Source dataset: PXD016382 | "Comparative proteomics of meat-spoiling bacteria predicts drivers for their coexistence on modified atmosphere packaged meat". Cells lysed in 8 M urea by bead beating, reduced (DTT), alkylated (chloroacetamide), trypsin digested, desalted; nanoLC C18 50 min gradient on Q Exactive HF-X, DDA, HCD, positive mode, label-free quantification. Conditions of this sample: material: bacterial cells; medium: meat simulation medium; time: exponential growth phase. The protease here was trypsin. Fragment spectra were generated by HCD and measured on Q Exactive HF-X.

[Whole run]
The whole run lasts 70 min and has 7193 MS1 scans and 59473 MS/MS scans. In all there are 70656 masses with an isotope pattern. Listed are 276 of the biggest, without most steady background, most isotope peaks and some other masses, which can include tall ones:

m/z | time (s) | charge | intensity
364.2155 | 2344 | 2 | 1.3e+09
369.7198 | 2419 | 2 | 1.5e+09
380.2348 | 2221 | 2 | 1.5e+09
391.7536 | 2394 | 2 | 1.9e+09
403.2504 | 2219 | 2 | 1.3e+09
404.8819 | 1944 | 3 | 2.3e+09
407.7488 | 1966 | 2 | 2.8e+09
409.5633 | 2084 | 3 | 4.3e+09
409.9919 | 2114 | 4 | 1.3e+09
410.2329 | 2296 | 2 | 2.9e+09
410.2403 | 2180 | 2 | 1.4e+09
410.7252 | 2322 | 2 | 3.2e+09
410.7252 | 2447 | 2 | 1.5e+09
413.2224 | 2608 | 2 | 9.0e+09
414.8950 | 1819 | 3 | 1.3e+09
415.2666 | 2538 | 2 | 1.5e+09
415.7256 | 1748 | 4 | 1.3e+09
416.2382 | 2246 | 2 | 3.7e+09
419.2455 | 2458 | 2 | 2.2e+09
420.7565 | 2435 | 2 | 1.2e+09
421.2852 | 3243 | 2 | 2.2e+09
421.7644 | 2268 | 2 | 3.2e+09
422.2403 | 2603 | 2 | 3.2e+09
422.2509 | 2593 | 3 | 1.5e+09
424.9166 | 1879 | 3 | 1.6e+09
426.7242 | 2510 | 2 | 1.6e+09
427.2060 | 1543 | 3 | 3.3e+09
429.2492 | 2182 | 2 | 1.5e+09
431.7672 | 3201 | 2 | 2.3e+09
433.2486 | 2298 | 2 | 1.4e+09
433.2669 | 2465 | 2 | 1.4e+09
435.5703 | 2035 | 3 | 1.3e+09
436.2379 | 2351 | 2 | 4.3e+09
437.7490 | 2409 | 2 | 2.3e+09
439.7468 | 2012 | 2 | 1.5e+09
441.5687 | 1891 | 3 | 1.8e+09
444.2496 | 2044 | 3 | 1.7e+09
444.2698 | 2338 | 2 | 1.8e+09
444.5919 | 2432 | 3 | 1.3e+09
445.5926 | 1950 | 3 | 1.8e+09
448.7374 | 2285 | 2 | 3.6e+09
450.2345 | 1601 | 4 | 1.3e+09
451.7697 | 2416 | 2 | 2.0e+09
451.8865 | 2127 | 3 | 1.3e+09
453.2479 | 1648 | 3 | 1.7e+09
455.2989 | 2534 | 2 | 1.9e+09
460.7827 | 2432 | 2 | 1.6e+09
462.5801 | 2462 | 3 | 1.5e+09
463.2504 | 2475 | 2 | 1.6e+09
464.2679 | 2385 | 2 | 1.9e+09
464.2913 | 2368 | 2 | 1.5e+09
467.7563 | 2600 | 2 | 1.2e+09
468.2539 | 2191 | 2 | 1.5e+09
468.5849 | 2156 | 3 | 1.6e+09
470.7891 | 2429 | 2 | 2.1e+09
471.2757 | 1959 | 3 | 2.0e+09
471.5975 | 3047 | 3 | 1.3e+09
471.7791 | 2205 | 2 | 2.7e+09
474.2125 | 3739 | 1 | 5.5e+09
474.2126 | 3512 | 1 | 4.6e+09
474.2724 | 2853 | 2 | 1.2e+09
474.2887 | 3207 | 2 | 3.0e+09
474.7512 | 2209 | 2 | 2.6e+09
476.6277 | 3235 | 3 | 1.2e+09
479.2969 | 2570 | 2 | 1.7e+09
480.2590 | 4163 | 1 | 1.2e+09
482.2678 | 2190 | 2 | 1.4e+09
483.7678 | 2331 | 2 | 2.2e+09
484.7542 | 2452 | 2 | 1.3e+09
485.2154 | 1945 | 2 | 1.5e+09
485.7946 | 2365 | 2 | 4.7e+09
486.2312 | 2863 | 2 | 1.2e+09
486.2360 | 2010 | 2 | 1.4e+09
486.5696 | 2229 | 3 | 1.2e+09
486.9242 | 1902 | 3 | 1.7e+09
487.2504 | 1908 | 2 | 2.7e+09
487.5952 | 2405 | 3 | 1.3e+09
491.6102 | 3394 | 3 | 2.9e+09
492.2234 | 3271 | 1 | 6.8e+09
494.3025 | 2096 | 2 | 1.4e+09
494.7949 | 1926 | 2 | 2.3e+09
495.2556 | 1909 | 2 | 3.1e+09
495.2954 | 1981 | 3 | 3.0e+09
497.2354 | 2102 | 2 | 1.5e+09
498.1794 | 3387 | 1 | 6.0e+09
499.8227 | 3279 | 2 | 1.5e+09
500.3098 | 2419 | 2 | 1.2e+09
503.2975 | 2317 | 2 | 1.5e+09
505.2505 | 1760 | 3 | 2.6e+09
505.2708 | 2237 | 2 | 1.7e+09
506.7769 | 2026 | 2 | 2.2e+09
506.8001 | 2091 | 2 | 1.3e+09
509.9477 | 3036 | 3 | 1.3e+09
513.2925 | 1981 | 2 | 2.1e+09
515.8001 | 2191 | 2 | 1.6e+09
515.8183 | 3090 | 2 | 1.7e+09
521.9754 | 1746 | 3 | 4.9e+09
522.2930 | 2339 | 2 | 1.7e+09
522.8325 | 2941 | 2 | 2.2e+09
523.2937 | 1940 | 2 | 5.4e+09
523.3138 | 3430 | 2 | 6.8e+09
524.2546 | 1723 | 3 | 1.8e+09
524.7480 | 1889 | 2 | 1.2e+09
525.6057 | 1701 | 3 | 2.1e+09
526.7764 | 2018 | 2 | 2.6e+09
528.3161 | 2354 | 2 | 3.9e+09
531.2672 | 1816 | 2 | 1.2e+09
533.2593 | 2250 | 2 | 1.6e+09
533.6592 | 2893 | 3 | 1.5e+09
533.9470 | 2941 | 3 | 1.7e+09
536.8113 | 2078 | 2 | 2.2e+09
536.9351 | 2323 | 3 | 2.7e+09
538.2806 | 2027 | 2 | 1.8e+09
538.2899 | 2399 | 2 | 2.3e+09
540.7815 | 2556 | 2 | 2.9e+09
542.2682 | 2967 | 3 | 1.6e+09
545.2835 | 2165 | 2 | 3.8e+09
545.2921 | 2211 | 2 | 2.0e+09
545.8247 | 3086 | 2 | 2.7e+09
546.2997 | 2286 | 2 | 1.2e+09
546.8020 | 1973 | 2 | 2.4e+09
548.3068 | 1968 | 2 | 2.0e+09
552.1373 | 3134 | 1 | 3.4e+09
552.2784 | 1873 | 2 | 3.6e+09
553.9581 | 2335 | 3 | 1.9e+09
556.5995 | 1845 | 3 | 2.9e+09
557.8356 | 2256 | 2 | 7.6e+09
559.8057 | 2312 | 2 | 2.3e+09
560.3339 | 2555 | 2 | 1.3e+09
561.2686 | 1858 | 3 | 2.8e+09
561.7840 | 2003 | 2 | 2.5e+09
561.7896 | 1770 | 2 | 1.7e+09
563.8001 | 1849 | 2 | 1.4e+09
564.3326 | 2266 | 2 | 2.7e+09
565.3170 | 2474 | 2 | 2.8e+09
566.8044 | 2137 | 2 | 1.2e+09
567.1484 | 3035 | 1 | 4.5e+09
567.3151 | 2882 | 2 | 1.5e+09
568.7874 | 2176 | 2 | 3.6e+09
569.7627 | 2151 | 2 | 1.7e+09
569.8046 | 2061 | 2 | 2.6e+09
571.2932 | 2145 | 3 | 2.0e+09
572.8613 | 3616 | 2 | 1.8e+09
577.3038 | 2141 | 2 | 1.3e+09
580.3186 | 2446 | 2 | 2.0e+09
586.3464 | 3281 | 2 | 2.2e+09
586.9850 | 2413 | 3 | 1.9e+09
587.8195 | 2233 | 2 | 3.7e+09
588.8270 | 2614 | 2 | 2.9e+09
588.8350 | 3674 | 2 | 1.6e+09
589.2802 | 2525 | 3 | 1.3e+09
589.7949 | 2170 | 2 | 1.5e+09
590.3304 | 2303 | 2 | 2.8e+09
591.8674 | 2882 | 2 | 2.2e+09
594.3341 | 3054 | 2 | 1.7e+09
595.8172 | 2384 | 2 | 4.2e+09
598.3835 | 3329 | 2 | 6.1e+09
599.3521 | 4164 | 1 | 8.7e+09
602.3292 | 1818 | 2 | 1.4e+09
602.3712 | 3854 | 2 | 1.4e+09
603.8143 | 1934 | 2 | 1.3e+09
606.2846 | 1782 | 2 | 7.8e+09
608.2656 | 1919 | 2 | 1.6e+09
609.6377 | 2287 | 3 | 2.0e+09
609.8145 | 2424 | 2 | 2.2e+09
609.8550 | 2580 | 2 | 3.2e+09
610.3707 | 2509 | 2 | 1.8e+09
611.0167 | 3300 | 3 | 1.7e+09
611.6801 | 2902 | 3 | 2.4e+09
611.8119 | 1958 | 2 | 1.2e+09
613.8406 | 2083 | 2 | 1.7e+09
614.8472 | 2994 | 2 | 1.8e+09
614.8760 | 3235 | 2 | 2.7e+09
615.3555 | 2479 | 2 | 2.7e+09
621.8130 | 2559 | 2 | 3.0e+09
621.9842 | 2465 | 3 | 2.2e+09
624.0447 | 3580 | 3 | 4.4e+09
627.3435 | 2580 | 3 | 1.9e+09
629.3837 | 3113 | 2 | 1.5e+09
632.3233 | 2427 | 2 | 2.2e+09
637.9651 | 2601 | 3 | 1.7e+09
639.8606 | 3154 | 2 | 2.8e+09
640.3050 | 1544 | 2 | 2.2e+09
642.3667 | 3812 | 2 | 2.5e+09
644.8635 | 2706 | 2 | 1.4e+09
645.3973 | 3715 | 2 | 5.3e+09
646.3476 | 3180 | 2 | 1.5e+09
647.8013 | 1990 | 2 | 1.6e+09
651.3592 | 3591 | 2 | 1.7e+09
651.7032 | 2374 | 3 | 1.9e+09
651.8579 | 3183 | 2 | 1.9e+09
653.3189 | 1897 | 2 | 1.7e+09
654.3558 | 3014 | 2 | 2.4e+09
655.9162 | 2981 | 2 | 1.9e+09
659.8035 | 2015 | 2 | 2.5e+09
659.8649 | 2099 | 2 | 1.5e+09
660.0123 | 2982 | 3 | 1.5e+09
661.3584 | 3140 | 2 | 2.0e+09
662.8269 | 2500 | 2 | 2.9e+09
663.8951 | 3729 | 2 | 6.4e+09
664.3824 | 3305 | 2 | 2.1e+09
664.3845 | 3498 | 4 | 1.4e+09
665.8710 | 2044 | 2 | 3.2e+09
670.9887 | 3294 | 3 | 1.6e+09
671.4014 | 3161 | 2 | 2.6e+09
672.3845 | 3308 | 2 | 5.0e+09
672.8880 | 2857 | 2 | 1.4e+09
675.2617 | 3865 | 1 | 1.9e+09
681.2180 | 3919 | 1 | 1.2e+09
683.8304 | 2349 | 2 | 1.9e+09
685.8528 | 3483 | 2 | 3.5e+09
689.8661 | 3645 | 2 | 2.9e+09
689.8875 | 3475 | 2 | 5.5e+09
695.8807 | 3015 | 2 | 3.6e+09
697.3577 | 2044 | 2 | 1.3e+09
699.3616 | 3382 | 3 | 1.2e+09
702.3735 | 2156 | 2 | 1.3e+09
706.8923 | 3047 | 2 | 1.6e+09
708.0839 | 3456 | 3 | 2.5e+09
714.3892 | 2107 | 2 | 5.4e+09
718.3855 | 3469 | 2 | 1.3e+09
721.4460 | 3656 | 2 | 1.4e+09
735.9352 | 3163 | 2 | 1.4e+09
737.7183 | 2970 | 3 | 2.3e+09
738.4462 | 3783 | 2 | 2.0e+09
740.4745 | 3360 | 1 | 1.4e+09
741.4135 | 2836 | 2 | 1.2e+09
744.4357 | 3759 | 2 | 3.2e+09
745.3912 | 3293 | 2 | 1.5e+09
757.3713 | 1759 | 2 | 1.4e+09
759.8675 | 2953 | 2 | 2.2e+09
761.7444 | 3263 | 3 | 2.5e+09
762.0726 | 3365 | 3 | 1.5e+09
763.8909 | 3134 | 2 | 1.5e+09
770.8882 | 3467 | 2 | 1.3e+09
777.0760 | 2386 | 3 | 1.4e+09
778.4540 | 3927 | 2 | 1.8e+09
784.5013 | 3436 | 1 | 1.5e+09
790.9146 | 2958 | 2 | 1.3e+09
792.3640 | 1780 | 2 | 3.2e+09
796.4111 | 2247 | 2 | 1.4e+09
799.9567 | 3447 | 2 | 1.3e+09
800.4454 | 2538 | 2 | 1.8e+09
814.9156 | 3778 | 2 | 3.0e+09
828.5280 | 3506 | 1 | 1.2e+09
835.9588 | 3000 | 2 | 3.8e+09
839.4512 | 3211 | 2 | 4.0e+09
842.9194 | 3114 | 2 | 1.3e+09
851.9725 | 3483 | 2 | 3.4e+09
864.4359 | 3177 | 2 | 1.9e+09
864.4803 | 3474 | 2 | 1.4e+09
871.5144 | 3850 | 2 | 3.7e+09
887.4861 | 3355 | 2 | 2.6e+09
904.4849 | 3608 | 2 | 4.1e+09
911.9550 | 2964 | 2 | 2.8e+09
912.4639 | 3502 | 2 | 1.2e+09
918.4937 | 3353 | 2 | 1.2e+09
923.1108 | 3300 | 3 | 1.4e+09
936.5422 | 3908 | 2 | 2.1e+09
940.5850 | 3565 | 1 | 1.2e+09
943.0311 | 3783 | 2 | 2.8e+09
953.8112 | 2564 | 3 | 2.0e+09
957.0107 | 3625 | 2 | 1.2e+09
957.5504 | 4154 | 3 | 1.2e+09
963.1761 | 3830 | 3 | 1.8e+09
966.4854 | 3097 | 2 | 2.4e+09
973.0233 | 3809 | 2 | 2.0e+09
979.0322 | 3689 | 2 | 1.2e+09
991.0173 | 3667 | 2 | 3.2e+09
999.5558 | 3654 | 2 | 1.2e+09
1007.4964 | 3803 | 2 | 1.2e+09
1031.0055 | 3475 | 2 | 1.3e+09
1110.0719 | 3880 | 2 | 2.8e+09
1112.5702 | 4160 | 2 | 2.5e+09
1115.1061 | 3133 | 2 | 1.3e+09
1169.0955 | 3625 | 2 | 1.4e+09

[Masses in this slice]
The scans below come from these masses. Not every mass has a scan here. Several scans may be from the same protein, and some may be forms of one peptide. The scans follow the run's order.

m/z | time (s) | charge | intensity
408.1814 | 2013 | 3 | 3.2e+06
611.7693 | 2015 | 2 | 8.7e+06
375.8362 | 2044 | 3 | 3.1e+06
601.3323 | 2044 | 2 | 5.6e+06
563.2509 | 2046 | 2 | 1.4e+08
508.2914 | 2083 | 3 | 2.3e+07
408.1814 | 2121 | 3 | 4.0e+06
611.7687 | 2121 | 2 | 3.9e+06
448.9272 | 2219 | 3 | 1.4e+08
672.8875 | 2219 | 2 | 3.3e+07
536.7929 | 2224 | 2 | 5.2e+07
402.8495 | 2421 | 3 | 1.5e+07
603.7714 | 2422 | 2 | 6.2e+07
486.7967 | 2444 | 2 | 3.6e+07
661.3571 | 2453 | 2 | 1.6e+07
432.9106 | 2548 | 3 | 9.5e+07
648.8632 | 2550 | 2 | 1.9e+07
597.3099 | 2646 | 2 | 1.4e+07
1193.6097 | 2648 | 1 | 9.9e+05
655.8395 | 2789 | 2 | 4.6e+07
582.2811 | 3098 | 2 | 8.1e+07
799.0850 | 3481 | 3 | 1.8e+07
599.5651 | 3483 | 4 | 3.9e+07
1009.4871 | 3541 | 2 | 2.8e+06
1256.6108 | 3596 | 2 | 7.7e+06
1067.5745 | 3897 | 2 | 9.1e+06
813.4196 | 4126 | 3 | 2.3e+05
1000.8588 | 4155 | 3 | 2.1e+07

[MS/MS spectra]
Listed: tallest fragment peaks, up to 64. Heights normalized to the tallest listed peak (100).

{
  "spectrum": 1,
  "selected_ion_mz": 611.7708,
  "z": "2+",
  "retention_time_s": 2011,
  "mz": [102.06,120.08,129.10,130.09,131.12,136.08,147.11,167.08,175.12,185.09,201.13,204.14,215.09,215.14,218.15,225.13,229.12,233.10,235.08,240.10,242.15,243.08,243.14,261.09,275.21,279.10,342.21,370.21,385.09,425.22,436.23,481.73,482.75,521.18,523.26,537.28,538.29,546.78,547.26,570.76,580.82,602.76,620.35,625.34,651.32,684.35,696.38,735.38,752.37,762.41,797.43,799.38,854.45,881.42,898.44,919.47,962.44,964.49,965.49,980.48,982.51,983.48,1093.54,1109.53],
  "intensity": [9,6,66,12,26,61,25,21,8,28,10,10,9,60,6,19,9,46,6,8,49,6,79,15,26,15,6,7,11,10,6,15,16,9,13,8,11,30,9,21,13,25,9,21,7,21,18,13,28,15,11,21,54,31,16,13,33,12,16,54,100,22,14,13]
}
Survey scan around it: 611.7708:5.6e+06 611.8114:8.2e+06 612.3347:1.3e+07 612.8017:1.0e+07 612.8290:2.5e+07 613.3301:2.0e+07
Interpretation: EMYDFM[+15.9949]DKK 99%
Fragment annotation:
ion	m/z
y1	147.11
y2	275.21
y4	537.28
y5	684.35
y6	799.38
y7	962.44
y7^2	481.73
b2	261.09
y1-18	129.10
y1-17	130.09
y5-64	620.35
y6-64	735.38
y7-64	898.44
b2-18	243.08
b4-18	521.18
a1	102.06
a2	233.10
precursor-18^2	602.76
immonium F	120.08
immonium Y	136.08
Likely also present: IEVETQSTMGK (2+, m/z 611.81): y2 204.14, b2 243.14, b3 342.21, y4 436.23, y5 523.26, y6 651.32, y7 752.37, y8 881.42, y9 980.48, y10 1109.53

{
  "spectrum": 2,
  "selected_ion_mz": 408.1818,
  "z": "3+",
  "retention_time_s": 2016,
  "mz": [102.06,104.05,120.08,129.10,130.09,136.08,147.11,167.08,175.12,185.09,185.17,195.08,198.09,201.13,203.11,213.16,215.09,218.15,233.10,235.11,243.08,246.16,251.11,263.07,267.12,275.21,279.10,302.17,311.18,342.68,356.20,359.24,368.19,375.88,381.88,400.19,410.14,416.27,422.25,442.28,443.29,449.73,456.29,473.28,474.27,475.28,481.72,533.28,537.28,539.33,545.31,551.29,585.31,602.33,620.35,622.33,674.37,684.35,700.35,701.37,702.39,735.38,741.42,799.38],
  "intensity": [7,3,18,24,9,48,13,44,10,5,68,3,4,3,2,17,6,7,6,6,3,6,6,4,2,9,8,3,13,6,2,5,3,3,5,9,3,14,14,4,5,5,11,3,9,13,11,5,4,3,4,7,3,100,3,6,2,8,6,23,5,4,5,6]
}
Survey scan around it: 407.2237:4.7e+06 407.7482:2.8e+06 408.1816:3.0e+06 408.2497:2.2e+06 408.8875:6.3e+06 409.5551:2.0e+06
Same neutral mass as scan 1, in a different charge state and at about the same time. Recurring here: that scan's y1, y2, y4, y5, y6 and y7^2.
Interpretation: EMYDFM[+15.9949]DKK 99%
Fragment annotation:
ion	m/z
y1	147.11
y2	275.21
y4	537.28
y5	684.35
y5^2	342.68
y6	799.38
y6^2	400.19
y7^2	481.72
y1-18	129.10
y1-17	130.09
y4-64	473.28
y5-64	620.35
y6-64	735.38
y6-64^2	368.19
y7-64^2	449.73
b2-18	243.08
a1	102.06
a2	233.10
int. MYD	410.14
immonium M	104.05
immonium F	120.08
immonium Y	136.08

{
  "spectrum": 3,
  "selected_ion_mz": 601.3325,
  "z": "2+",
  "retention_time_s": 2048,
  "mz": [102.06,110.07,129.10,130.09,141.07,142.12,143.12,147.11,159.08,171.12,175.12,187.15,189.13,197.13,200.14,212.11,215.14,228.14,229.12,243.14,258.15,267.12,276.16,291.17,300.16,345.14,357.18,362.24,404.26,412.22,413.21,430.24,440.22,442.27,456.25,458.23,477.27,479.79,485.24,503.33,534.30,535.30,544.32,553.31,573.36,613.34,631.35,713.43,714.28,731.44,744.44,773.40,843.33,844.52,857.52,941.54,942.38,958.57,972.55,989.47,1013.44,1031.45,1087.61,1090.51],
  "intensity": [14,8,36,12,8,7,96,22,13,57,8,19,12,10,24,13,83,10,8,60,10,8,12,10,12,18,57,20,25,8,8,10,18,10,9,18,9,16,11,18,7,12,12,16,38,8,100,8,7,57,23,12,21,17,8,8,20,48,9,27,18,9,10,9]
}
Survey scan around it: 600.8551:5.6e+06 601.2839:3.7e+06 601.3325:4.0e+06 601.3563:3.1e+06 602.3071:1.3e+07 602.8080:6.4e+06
Interpretation: GTADLLPGN[+0.9840]SKK 98%
Fragment annotation:
ion	m/z
y1	147.11
y3	362.24
y4	477.27
y5	534.30
y6	631.35
y7	744.44
y8	857.52
y9	972.55
b2	159.08
b4	345.14
b5	458.23
y1-18	129.10
y1-17	130.09
y6-18	613.34
b2-18	141.07
b3-18	212.11
b5-18	440.22
b6-18	553.31
a5	430.24
int. ADL	300.16
int. PGN[+0.9840]SK	485.24

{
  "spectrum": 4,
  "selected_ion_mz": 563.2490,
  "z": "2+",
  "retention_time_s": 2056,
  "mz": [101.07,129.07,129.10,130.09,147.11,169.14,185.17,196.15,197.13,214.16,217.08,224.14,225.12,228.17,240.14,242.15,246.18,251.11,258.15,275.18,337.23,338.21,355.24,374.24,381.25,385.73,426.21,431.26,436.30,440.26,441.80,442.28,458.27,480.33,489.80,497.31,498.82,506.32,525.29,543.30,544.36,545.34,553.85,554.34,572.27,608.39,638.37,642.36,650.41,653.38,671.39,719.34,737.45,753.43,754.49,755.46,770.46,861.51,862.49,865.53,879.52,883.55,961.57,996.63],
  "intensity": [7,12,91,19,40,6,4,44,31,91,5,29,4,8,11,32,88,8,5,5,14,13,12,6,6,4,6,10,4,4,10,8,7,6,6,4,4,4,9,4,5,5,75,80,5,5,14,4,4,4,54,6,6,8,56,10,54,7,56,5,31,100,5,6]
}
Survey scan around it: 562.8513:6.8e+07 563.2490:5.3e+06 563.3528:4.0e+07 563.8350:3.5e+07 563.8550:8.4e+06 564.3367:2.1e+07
Interpretation: DYQFHEMR 90%
Fragment annotation:
ion	m/z
y4	572.27
y5	719.34
a2	251.11

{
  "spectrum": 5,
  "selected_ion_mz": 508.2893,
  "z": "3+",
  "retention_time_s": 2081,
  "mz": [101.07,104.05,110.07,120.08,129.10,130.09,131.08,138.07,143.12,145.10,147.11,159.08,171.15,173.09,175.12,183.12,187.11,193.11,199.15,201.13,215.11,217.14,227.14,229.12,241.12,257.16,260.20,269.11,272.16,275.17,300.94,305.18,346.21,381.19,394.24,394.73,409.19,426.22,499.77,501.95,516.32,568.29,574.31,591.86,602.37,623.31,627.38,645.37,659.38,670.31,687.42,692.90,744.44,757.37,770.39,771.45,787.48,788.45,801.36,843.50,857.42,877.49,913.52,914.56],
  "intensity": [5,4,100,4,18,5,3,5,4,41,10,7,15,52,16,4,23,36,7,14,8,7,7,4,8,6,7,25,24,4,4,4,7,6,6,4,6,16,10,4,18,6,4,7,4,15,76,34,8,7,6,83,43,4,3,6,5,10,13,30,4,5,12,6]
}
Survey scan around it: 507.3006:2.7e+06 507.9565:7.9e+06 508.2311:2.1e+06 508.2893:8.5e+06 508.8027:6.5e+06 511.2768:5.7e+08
Interpretation: HMALRPEGTAAIVR isolated at M+1 99%
Fragment annotation:
ion	m/z
y1	175.12
y7	687.42
y9	913.52
y11^2	591.86
y12^2	627.38
y13^2	692.90
b2	269.11
b11^2	568.29
y2-17	257.16
a2	241.12
precursor-18^3	501.95
immonium M	104.05
immonium H	110.07

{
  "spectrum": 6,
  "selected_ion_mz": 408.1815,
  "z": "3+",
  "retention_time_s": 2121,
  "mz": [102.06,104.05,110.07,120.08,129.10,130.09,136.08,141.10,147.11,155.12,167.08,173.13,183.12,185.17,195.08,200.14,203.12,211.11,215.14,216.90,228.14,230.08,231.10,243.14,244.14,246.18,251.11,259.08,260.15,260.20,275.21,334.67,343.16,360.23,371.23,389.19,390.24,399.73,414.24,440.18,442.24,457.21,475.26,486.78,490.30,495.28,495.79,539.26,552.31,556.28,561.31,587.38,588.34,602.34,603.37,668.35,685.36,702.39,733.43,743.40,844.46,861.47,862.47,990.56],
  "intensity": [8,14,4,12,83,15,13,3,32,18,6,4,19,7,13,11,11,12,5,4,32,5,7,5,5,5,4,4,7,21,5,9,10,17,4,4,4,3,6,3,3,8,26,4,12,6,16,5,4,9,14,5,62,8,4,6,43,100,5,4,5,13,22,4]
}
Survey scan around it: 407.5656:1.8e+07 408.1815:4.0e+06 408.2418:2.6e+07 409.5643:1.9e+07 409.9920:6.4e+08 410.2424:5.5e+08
Interpretation: EM[+15.9949]YDFMDKK 90%
Fragment annotation:
ion	m/z
y1	147.11
y2	275.21
y3	390.24
y5	668.35
y5^2	334.67
y1-18	129.10
y1-17	130.09
b2-18	259.08
a1	102.06
immonium M	104.05
immonium F	120.08
immonium Y	136.08

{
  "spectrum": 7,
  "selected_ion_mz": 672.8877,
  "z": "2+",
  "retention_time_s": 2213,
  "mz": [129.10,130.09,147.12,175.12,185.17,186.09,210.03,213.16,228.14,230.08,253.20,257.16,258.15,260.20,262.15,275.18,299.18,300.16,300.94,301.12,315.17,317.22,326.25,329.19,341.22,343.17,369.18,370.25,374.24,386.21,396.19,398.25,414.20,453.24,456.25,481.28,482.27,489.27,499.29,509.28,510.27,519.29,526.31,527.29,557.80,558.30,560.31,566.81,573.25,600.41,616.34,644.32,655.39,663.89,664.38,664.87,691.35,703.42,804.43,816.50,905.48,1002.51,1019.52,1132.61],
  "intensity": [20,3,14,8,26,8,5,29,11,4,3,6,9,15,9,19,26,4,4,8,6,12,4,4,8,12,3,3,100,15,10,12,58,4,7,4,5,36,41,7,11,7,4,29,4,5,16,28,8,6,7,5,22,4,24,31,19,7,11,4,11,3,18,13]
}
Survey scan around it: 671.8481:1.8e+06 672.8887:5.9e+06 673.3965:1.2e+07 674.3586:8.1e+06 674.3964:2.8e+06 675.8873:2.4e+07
Interpretation: LVINTLGDKESR 99%
Fragment annotation:
ion	m/z
y1	175.12
y2	262.15
y4	519.29
y6	691.35
y7	804.43
y8	905.48
y8^2	453.24
y9	1019.52
y9^2	510.27
y10	1132.61
y10^2	566.81
y11^2	616.34
b2	213.16
b3	326.25
y9-17	1002.51
y10-18^2	557.80
y10-17^2	558.30
a2	185.17
precursor-17^2	664.38
int. INT	329.19
int. NTLG	386.21

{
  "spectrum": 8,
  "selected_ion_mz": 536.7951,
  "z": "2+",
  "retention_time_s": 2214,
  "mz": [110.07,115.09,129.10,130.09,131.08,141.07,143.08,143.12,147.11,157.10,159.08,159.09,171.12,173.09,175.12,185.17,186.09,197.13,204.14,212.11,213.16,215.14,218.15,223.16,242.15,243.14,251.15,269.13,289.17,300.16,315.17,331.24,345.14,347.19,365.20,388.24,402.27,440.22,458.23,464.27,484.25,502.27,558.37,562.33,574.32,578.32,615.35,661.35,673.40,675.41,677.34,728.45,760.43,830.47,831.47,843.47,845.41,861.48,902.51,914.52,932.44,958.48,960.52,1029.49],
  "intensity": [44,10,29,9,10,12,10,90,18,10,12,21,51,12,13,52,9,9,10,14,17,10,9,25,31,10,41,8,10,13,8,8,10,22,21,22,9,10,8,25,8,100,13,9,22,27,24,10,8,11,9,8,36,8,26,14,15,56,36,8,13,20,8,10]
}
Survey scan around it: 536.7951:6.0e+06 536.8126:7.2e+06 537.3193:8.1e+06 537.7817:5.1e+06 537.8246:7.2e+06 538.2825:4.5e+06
Against scan 3, the neutral mass is about 129.07 Da lighter. Recurring here: that scan's b2, b4, b5 and y1. Moved by the same mass: that scan's y6 to 502.27 (y5 here), y7 to 615.35 (y6 here), y8 to 728.45 (y7 here), y9 to 843.47 (y8 here).
Interpretation: GTADLLPGNSK 99%
Fragment annotation:
ion	m/z
y1	147.11
y5	502.27
y6	615.35
y7	728.45
y8	843.47
b2	159.08
b4	345.14
b5	458.23
y1-18	129.10
y1-17	130.09
y5-18	484.25
b2-18	141.07
b3-18	212.11
b5-18	440.22
a2	131.08
Likely also present: GIAASDGVAIAK (2+, m/z 536.81): b2 171.12, y2 218.15, b3 242.15, y3 331.24, y4 402.27, y7 673.40, y8 760.43, y9 831.47, y10 902.51

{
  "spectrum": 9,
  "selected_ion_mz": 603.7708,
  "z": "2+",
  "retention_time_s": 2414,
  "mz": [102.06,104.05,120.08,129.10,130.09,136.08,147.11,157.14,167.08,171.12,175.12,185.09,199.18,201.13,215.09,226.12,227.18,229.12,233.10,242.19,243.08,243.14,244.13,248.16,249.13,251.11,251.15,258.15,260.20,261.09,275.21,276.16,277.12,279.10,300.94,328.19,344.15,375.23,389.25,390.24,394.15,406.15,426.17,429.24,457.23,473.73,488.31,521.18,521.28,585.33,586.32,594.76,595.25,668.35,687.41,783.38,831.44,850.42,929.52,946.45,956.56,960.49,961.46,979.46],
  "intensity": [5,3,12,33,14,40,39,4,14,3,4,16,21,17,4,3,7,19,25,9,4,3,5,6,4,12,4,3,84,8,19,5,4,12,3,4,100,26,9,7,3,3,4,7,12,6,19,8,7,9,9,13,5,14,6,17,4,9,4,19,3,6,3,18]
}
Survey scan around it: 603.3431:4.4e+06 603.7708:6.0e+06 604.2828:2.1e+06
Compared with scan 6, the neutral mass is about 16.00 Da lighter. The peaks in common include scan 6's y1, y2, y3 and y5.
Interpretation: EMYDFMDKK 99%
Fragment annotation:
ion	m/z
y1	147.11
y2	275.21
y3	390.24
y4	521.28
y5	668.35
y6	783.38
y7	946.45
y7^2	473.73
b2	261.09
y1-18	129.10
y1-17	130.09
b2-18	243.08
b3-18	406.15
b4-18	521.18
a1	102.06
a2	233.10
precursor-18^2	594.76
precursor-17^2	595.25
int. DFM	394.15
int. YDF	426.17
immonium M	104.05
immonium F	120.08
immonium Y	136.08

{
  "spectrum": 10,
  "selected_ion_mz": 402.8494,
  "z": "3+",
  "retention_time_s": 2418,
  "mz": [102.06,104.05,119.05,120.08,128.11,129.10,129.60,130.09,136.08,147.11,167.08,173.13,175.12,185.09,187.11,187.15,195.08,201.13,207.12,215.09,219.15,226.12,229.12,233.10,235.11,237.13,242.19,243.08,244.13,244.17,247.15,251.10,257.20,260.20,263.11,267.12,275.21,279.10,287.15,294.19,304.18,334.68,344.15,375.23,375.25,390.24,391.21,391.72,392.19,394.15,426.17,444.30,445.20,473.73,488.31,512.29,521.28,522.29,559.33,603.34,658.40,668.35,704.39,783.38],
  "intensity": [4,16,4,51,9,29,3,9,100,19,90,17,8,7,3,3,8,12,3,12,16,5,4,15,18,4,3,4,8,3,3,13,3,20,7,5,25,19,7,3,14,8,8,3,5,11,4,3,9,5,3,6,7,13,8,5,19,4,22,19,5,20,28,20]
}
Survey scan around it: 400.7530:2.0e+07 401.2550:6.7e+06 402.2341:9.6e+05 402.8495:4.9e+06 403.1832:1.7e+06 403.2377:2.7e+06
Same neutral mass as scan 9, in a different charge state and at about the same time. The peaks in common include scan 9's y1, y2, y3, y4, y5, y6 and y7^2.
Interpretation: EMYDFMDKK 99%
Fragment annotation:
ion	m/z
y1	147.11
y2	275.21
y3	390.24
y4	521.28
y5	668.35
y5^2	334.68
y6	783.38
y6^2	392.19
y7^2	473.73
y1-18	129.10
y1-17	130.09
y2-18	257.20
y2-17^2	129.60
y3-17^2	187.11
b2-18	243.08
a1	102.06
a2	233.10
int. DF-28	235.11
int. DK	244.13
int. YD-28	251.10
int. DF	263.11
int. YD	279.10
int. DFM	394.15
int. YDF	426.17
immonium M	104.05
immonium F	120.08
immonium Y	136.08

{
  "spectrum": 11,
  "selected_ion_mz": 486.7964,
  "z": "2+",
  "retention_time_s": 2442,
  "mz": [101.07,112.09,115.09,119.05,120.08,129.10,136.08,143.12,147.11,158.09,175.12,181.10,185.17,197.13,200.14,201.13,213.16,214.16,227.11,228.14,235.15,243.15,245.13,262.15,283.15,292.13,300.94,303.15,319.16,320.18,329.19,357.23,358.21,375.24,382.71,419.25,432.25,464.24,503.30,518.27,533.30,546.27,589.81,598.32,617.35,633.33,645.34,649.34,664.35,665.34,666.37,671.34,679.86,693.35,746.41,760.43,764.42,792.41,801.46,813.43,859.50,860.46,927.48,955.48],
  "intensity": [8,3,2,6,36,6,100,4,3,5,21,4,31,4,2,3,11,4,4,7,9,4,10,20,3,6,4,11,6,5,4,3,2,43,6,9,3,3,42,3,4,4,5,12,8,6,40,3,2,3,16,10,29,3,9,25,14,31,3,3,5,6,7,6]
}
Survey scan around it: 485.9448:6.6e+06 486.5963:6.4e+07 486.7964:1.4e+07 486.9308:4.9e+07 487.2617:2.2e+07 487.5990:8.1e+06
Against scan 7, this peptide measures about 372.18 Da lighter. The peaks in common include scan 7's b2. Shifted by that mass: scan 7's y4 to 147.11 (y1 here), y6 to 319.16 (y3 here), y7 to 432.25 (y4 here), y8 to 533.30 (y5 here), y10 to 760.43 (y7 here).
Interpretation: LVINTLGDK 90%
Fragment annotation:
ion	m/z
y1	147.11
y3	319.16
y4	432.25
y5	533.30
y7	760.43
y8	859.50
b2	213.16
y1-18	129.10
a2	185.17
Likely also present: VYRPEFYQISR (3+, m/z 486.60): y1 175.12, y2 262.15, y3 375.24, b3 419.25, y4 503.30, b5 645.34, y5 666.37, b6 792.41, y6 813.43, b7 955.48

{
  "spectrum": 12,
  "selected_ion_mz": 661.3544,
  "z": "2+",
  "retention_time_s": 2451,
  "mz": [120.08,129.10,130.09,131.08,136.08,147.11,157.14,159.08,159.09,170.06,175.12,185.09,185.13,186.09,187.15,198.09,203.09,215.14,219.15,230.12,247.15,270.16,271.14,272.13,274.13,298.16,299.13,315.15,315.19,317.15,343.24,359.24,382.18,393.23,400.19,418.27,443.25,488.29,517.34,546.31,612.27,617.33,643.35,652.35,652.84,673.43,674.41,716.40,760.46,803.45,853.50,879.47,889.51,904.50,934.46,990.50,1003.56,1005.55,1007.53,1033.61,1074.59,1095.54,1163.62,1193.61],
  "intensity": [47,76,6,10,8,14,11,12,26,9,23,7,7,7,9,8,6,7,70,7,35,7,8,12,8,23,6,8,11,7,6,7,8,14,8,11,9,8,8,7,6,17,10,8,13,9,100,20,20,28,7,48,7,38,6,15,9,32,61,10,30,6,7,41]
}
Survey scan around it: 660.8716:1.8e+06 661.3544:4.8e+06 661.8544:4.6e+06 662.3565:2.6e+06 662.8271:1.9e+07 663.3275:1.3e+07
Interpretation: KWQYVEEIAR 90%
Fragment annotation:
ion	m/z
y1	175.12
y3	359.24
y4	488.29
y5	617.33
y6	716.40
y7	879.47
y8	1007.53
y9	1193.61
b2	315.19
b3	443.25
y8-17	990.50
b2-17	298.16
precursor-18^2	652.35
precursor-17^2	652.84
immonium Y	136.08
immonium W	159.09
Likely also present: FVANESGVVTAVK (2+, m/z 660.87): y1 147.11, b2 247.15, y4 418.27, y5 517.34, y7 673.43, y8 760.46, y9 889.51, y10 1003.56, y11 1074.59

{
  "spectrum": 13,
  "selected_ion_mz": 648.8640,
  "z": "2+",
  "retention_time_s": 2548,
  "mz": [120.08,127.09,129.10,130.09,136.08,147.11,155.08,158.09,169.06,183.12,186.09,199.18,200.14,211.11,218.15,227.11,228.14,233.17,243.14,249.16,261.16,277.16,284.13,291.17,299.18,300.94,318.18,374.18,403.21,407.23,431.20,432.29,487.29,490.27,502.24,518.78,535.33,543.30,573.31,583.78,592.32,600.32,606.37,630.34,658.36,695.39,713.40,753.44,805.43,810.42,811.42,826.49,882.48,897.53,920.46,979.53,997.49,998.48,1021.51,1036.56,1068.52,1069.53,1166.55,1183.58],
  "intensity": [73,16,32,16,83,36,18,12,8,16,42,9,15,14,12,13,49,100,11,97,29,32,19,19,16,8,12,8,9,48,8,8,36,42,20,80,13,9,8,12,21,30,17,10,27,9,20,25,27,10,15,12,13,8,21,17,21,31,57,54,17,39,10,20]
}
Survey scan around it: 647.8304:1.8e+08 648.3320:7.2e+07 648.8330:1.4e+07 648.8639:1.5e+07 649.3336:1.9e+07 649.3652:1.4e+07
Interpretation: LFGPEFAKPYK 99%
Fragment annotation:
ion	m/z
y1	147.11
y3	407.23
y4	535.33
y5	606.37
y6	753.44
y7	882.48
y8	979.53
y8^2	490.27
y9	1036.56
y9^2	518.78
y10^2	592.32
b2	261.16
b3	318.18
y1-18	129.10
y1-17	130.09
a2	233.17
int. GP-28	127.09
int. GP	155.08
int. AK	200.14
int. PE	227.11
int. GPE	284.13
int. PEF	374.18
int. FGPE	431.20
int. PEFAK	573.31
immonium F	120.08
immonium Y	136.08

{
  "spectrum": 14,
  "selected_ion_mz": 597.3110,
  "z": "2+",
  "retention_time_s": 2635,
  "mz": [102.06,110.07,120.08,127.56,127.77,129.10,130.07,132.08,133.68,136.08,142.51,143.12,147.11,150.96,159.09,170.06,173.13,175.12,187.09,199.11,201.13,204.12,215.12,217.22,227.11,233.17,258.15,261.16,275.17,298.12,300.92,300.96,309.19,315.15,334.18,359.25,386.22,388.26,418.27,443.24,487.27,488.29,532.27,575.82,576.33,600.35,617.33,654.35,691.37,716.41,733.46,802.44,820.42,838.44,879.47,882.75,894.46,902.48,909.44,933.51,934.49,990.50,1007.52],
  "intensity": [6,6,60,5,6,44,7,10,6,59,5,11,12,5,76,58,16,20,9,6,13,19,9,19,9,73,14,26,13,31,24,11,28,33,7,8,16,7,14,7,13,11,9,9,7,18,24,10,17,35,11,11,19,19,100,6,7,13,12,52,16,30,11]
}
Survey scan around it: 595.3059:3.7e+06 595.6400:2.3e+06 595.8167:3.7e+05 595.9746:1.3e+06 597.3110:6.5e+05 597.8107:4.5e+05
Against scan 12, the neutral mass is about 128.09 Da lighter. The peaks in common include that scan's y1, y3, y4, y5, y6, y7 and y8.
Interpretation: WQYVEEIAR 99%
Fragment annotation:
ion	m/z
y1	175.12
y3	359.25
y4	488.29
y5	617.33
y6	716.41
y7	879.47
y8	1007.52
b2	315.15
y8-17	990.50
b2-17	298.12
immonium E	102.06
immonium Y	136.08
immonium W	159.09

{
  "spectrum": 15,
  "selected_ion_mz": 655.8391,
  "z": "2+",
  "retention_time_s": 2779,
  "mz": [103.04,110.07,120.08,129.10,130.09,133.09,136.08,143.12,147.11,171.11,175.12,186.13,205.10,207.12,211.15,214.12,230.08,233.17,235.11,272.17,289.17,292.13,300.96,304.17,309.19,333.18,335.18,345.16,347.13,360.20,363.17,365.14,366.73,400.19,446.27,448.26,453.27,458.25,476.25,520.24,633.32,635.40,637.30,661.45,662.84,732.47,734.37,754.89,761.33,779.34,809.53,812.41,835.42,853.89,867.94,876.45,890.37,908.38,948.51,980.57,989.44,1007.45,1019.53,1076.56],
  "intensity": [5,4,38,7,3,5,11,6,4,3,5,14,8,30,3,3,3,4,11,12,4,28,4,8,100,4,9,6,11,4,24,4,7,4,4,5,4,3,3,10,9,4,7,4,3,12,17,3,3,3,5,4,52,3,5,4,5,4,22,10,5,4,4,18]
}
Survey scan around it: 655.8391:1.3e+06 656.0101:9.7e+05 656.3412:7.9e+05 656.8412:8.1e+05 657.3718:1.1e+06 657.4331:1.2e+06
Interpretation: SFGAITTLC[+57.0215]AGGR 99%
Fragment annotation:
ion	m/z
y1	175.12
y3	289.17
y4	360.20
y5	520.24
y6	633.32
y7	734.37
y8	835.42
y9	948.51
y11	1076.56
b2	235.11
b3	292.13
b4	363.17
b5	476.25
b4-18	345.16
b5-18	458.25
a2	207.12
a4	335.18
a5	448.26
int. FG	205.10
immonium F	120.08

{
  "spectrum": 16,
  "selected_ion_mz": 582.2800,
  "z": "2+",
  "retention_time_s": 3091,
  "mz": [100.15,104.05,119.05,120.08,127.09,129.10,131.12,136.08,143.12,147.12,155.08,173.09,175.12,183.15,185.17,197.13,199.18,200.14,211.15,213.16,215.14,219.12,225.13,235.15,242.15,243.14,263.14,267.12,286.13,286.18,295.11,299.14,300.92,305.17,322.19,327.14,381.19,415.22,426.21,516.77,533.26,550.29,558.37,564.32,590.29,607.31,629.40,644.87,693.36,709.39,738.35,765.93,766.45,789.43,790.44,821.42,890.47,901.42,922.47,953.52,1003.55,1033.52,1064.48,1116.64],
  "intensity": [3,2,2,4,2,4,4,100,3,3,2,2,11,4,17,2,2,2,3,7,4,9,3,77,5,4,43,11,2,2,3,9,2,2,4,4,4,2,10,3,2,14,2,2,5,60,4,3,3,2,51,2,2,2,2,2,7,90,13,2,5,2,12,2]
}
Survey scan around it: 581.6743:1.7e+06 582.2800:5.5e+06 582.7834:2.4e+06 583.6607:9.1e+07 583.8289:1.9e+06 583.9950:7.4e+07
Interpretation: VYYMGPMFR 99%
Fragment annotation:
ion	m/z
y1	175.12
y2	322.19
y4	550.29
y5	607.31
y6	738.35
y7	901.42
y8	1064.48
b2	263.14
b3	426.21
y2-17	305.17
y4-17	533.26
y5-17	590.29
a2	235.15
int. GP-28	127.09
int. GP	155.08
int. YM-28	267.12
int. MGP	286.13
int. YM	295.11
int. YY-28	299.14
int. YY	327.14
immonium M	104.05
immonium F	120.08
immonium Y	136.08

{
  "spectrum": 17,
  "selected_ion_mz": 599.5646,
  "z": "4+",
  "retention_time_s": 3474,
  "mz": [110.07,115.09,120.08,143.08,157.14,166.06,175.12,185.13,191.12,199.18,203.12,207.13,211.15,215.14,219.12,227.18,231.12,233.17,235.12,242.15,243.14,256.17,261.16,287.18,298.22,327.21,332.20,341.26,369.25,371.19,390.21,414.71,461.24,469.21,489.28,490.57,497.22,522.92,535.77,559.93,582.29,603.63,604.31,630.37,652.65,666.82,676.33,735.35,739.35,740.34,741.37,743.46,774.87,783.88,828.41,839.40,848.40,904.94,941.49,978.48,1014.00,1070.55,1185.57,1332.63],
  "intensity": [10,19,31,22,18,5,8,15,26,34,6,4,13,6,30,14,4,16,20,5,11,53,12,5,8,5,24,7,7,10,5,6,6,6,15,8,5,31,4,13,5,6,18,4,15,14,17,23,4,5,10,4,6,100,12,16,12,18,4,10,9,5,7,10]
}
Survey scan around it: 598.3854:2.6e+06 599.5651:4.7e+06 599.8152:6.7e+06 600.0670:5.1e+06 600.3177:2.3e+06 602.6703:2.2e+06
Interpretation: AALIAFLEPHFDELSHDSQVR 99%
Fragment annotation:
ion	m/z
y1	175.12
y4	489.28
y5	604.31
y6	741.37
y6^2	371.19
y7	828.41
y7^2	414.71
y8	941.49
y9^2	535.77
y10	1185.57
y11	1332.63
y11^2	666.82
y12^2	735.35
y12^3	490.57
y13^2	783.88
y13^3	522.92
y14^2	848.40
y15^2	904.94
y15^3	603.63
y16^2	978.48
y16^3	652.65
y17^2	1014.00
y17^3	676.33
y18^2	1070.55
b2	143.08
b3	256.17
b4	369.25
y13-18^2	774.87
y14-18^2	839.40
a2	115.09
a4	341.26
int. AL-28	157.14
int. AL	185.13
int. AF-28	191.12
int. LI-28	199.18
int. PH-28	207.13
int. LE-28	215.14
int. AF	219.12
int. LI	227.18
int. FL-28	233.17
int. PH	235.12
int. LE	243.14
int. FL	261.16
int. ALI	298.22
int. IAF	332.20
int. FLE	390.21
int. AFLE	461.24
int. PHFD	497.22
int. PHFDEL	739.35
immonium H	110.07
immonium F	120.08

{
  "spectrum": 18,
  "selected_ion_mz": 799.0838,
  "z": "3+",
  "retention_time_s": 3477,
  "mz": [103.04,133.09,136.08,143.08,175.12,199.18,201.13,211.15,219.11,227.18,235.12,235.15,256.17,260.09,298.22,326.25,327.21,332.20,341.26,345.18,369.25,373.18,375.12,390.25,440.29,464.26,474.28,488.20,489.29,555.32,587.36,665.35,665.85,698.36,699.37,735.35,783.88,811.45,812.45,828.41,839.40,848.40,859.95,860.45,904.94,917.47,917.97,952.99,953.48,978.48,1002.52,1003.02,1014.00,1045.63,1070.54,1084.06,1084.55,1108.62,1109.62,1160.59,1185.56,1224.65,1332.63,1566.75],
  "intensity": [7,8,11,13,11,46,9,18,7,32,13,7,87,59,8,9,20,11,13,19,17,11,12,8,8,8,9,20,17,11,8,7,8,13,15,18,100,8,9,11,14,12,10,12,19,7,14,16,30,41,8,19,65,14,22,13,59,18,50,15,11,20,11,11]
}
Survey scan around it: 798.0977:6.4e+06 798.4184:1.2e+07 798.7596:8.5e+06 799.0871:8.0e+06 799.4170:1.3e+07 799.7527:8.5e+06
The same neutral mass as scan 17, at another charge and at about the same time. Shared peaks include scan 17's y10, y11, y12^2, y13^2, y14^2, y15^2, y16^2 and y17^2.
Interpretation: AALIAFLEPHFDELSHDSQVR 99%
Fragment annotation:
ion	m/z
y1	175.12
y4	489.29
y7	828.41
y9	1070.54
y10	1185.56
y11	1332.63
y12^2	735.35
y13	1566.75
y13^2	783.88
y14^2	848.40
y15^2	904.94
y16^2	978.48
y17^2	1014.00
b2	143.08
b3	256.17
b4	369.25
b5	440.29
b6	587.36
y14-18^2	839.40
a4	341.26
int. LI-28	199.18
int. LS	201.13
int. AF	219.11
int. LI	227.18
int. PH	235.12
int. ALI	298.22
int. IAF	332.20
Likely also present: SGDIDPSLIAYLM[+15.9949]GK (2+, m/z 798.41): b3 260.09, b4 373.18, y4 464.26, b5 488.20, y6 698.36, y7 811.45, y10 1108.62

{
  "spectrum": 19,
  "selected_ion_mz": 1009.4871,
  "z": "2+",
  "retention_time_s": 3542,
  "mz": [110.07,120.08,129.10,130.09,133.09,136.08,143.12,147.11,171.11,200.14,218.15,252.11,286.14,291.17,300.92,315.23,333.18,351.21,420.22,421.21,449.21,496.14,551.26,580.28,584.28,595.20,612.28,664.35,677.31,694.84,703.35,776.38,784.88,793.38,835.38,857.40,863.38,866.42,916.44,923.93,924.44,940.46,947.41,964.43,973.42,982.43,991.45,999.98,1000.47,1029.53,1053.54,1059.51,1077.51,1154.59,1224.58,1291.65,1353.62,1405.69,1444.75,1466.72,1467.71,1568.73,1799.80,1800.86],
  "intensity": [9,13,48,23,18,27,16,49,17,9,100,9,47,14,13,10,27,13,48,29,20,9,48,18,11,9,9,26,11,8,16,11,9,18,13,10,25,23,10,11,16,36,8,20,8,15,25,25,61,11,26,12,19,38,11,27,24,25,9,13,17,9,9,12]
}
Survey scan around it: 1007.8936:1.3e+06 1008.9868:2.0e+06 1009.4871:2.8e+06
Interpretation: GLDYYNHTIFEIMSDAK isolated at M+1 99%
Fragment annotation:
ion	m/z
y1	147.11
y2	218.15
y3	333.18
y4	420.22
y5	551.26
y6	664.35
y7	793.38
y8	940.46
y9	1053.54
y10	1154.59
y11	1291.65
y12	1405.69
y12^2	703.35
y13^2	784.88
y14^2	866.42
y15^2	923.93
b2	171.11
b3	286.14
b4	449.21
b5	612.28
b7	863.38
b8	964.43
b9	1077.51
b10	1224.58
b11	1353.62
b11^2	677.31
b12	1466.72
b15	1799.80
y1-18	129.10
y1-17	130.09
y2-18	200.14
y12-17^2	694.84
y13-17^2	776.38
y14-18^2	857.40
b8-17	947.41
b9-18	1059.51
a2	143.12
a4	421.21
a5	584.28
a7	835.38
precursor-18^2	999.98
precursor-17^2	1000.47
int. NH	252.11
immonium H	110.07
immonium F	120.08
immonium Y	136.08
y15^2 iso1	924.44
b12 iso1	1467.71

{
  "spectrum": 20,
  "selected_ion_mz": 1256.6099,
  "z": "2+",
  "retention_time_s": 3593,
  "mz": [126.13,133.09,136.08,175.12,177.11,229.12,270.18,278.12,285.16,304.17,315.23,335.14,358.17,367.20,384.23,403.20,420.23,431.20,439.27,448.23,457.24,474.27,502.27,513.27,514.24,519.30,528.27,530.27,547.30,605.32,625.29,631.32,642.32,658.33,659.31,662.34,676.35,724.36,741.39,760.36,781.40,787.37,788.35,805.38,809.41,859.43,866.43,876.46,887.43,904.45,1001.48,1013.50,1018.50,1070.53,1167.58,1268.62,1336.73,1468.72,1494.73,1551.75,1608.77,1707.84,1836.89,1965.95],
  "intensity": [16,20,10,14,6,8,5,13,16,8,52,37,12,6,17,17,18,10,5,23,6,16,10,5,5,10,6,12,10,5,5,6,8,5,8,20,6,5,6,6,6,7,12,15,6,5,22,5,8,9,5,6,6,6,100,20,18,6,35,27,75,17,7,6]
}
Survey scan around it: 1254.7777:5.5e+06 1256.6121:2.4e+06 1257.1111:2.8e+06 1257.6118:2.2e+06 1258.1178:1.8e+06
Interpretation: YNGLVEEVGGPETPGFGFGMGLER 98%
Fragment annotation:
ion	m/z
y1	175.12
y2	304.17
y4	474.27
y5	605.32
y6	662.34
y7	809.41
y8	866.43
y9	1013.50
y10	1070.53
y11	1167.58
y12	1268.62
y14	1494.73
y15	1551.75
y16	1608.77
y17	1707.84
y18	1836.89
y19	1965.95
b2	278.12
b3	335.14
b4	448.23
b5	547.30
b7	805.38
b8	904.45
b10	1018.50
b4-17	431.20
b5-17	530.27
b6-18	658.33
b6-17	659.31
b7-18	787.37
b7-17	788.35
b8-17	887.43
b10-17	1001.48
a4	420.23
a5	519.30
a8	876.46
int. VE	229.12
int. GLV	270.18
int. NGL	285.16
int. VEE	358.17
int. NGLV	384.23
int. TPGF	403.20
immonium Y	136.08

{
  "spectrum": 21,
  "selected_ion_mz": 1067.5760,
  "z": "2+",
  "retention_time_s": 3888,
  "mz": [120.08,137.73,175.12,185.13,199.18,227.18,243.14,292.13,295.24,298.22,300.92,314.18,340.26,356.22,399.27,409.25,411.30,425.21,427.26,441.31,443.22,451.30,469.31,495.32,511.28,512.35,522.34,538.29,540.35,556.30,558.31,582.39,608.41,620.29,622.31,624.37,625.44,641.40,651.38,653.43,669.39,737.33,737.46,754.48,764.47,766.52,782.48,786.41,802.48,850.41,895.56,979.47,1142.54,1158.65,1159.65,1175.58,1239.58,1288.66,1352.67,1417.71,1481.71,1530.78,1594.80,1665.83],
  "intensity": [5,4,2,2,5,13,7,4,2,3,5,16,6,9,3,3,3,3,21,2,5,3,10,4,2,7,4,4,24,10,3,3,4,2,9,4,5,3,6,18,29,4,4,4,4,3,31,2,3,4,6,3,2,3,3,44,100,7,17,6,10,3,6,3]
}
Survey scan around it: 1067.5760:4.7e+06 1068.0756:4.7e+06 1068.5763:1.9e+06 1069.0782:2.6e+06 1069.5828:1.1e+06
Interpretation: LLLEALEIPYEIDSNM[+15.9949]VR 99%
Fragment annotation:
ion	m/z
y1	175.12
y5	622.31
y8	979.47
y10	1239.58
y10^2	620.29
y11	1352.67
y12	1481.71
y13	1594.80
y14	1665.83
b2	227.18
b3	340.26
b4	469.31
b5	540.35
b6	653.43
b7	782.48
b8	895.56
y5-64	558.31
y10-64	1175.58
y11-64	1288.66
y12-64	1417.71
b4-18	451.30
b5-18	522.34
b7-18	764.47
a2	199.18
a4	441.31
a5	512.35
a6	625.44
a7	754.48
int. AL	185.13
int. LE	243.14
int. LEA	314.18
int. LLE	356.22
int. LLEA	427.26
int. EALE	443.22

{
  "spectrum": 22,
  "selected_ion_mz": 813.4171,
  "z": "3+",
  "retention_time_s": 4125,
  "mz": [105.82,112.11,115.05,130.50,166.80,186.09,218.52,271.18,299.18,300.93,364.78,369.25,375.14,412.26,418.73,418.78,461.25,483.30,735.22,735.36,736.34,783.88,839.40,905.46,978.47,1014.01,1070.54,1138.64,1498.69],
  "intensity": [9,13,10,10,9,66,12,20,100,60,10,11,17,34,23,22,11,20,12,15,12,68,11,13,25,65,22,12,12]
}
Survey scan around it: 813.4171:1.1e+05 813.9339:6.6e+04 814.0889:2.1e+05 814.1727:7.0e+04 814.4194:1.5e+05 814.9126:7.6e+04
Interpretation: [+43.0058]-AALIAFLEPHFDELSHDSQVR 40%
Fragment annotation:
ion	m/z
y9	1070.54
y12^2	735.36
y13^2	783.88
y16^2	978.47
y17^2	1014.01
b1	115.05
b2	186.09
b3	299.18
b4	412.26
b5	483.30
y14-18^2	839.40
a3	271.18
int. ALIA	369.25
int. AFLE	461.25

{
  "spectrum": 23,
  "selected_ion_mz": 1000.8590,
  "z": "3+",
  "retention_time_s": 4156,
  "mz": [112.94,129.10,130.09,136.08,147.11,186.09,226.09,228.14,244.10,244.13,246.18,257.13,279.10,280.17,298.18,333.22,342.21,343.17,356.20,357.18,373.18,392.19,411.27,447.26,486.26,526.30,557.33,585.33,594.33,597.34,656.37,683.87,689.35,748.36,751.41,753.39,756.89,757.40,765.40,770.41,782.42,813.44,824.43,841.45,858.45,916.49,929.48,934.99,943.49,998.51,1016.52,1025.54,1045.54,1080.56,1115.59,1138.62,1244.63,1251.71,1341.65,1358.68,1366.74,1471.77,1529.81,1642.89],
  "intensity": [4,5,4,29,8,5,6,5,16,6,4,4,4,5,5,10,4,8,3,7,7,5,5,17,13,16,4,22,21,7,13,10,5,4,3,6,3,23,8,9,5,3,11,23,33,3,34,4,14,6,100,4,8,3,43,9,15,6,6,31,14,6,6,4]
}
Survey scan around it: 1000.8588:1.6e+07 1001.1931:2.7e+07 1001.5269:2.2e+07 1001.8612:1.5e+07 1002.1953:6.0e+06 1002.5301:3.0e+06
Interpretation: DKEIVANAPSILDYLNEVSATYFNSVK 99%
Fragment annotation:
ion	m/z
y1	147.11
y2	246.18
y3	333.22
y4	447.26
y5	594.33
y6	757.40
y7	858.45
y8	929.48
y9	1016.52
y10	1115.59
y11	1244.63
y12	1358.68
y13	1471.77
y19^2	1080.56
b2	244.13
b3	373.18
b4	486.26
b5	585.33
b6	656.37
b7	770.41
b8	841.45
b10	1025.54
b11	1138.62
b12	1251.71
b13	1366.74
b13^2	683.87
b14	1529.81
b14^2	765.40
b15	1642.89
b17^2	943.49
y1-18	129.10
y1-17	130.09
y9-18	998.51
y12-17	1341.65
b7-17	753.39
b8-17	824.43
b14-17^2	756.89
b17-17^2	934.99
int. AN	186.09
int. NE-18	226.09
int. LN	228.14
int. NE	244.10
int. ANA	257.13
int. DY	279.10
int. PSI-18	280.17
int. PSI	298.18
int. EIV	342.21
int. NEV	343.17
int. VANA	356.20
int. LNE	357.18
int. LDY	392.19
int. PSILD	526.30
int. PSILDY	689.35
immonium Y	136.08

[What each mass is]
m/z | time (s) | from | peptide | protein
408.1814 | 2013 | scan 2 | EMYDFM[+15.9949]DKK | hisS
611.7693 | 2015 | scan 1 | EMYDFM[+15.9949]DKK | hisS
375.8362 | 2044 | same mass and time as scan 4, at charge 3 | DYQFHEMR | hisS
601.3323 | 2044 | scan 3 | GTADLLPGN[+0.9840]SKK | hisS
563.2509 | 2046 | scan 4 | DYQFHEMR | hisS
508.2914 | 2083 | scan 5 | HMALRPEGTAAIVR isolated at M+1 | hisS
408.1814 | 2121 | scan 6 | EM[+15.9949]YDFMDKK | hisS
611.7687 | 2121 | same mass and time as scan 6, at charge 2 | EM[+15.9949]YDFMDKK | hisS
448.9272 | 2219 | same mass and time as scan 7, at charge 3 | LVINTLGDKESR | hisS
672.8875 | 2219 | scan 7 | LVINTLGDKESR | hisS
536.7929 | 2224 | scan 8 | GTADLLPGNSK | hisS
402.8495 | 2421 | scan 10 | EMYDFMDKK | hisS
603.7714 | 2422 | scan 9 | EMYDFMDKK | hisS
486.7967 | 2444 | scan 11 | LVINTLGDK | hisS
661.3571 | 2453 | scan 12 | KWQYVEEIAR | hisS
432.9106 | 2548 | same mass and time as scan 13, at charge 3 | LFGPEFAKPYK | hisS
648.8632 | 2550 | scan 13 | LFGPEFAKPYK | hisS
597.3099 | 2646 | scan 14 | WQYVEEIAR | hisS
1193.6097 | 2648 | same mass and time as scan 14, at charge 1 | WQYVEEIAR | hisS
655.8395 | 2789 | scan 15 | SFGAITTLC[+57.0215]AGGR | hisS
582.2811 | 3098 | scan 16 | VYYMGPMFR | hisS
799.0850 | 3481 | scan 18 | AALIAFLEPHFDELSHDSQVR | hisS
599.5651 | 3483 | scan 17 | AALIAFLEPHFDELSHDSQVR | hisS
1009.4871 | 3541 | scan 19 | GLDYYNHTIFEIMSDAK isolated at M+1 | hisS
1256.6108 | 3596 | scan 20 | YNGLVEEVGGPETPGFGFGMGLER | hisS
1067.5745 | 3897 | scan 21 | LLLEALEIPYEIDSNM[+15.9949]VR | hisS
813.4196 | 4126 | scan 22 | [+43.0058]-AALIAFLEPHFDELSHDSQVR (only a guess) | hisS, if the peptide is right
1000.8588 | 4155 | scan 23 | DKEIVANAPSILDYLNEVSATYFNSVK | hisS

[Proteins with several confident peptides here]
- Scans 1, 2, 3, 4, 5, 6, 7, 8, 9, 10, 11, 12, 13, 14, 15, 16, 17, 18, 19, 20, 21 and 23: 17 peptides of Histidine--tRNA ligase (hisS, A0AAW8RCM8). These scans cover residues 8-28, 33-40, 64-72, 75-88, 95-114, 163-174, 179-199 and 215-313 of its 440 residues. Scan 22 may belong here too.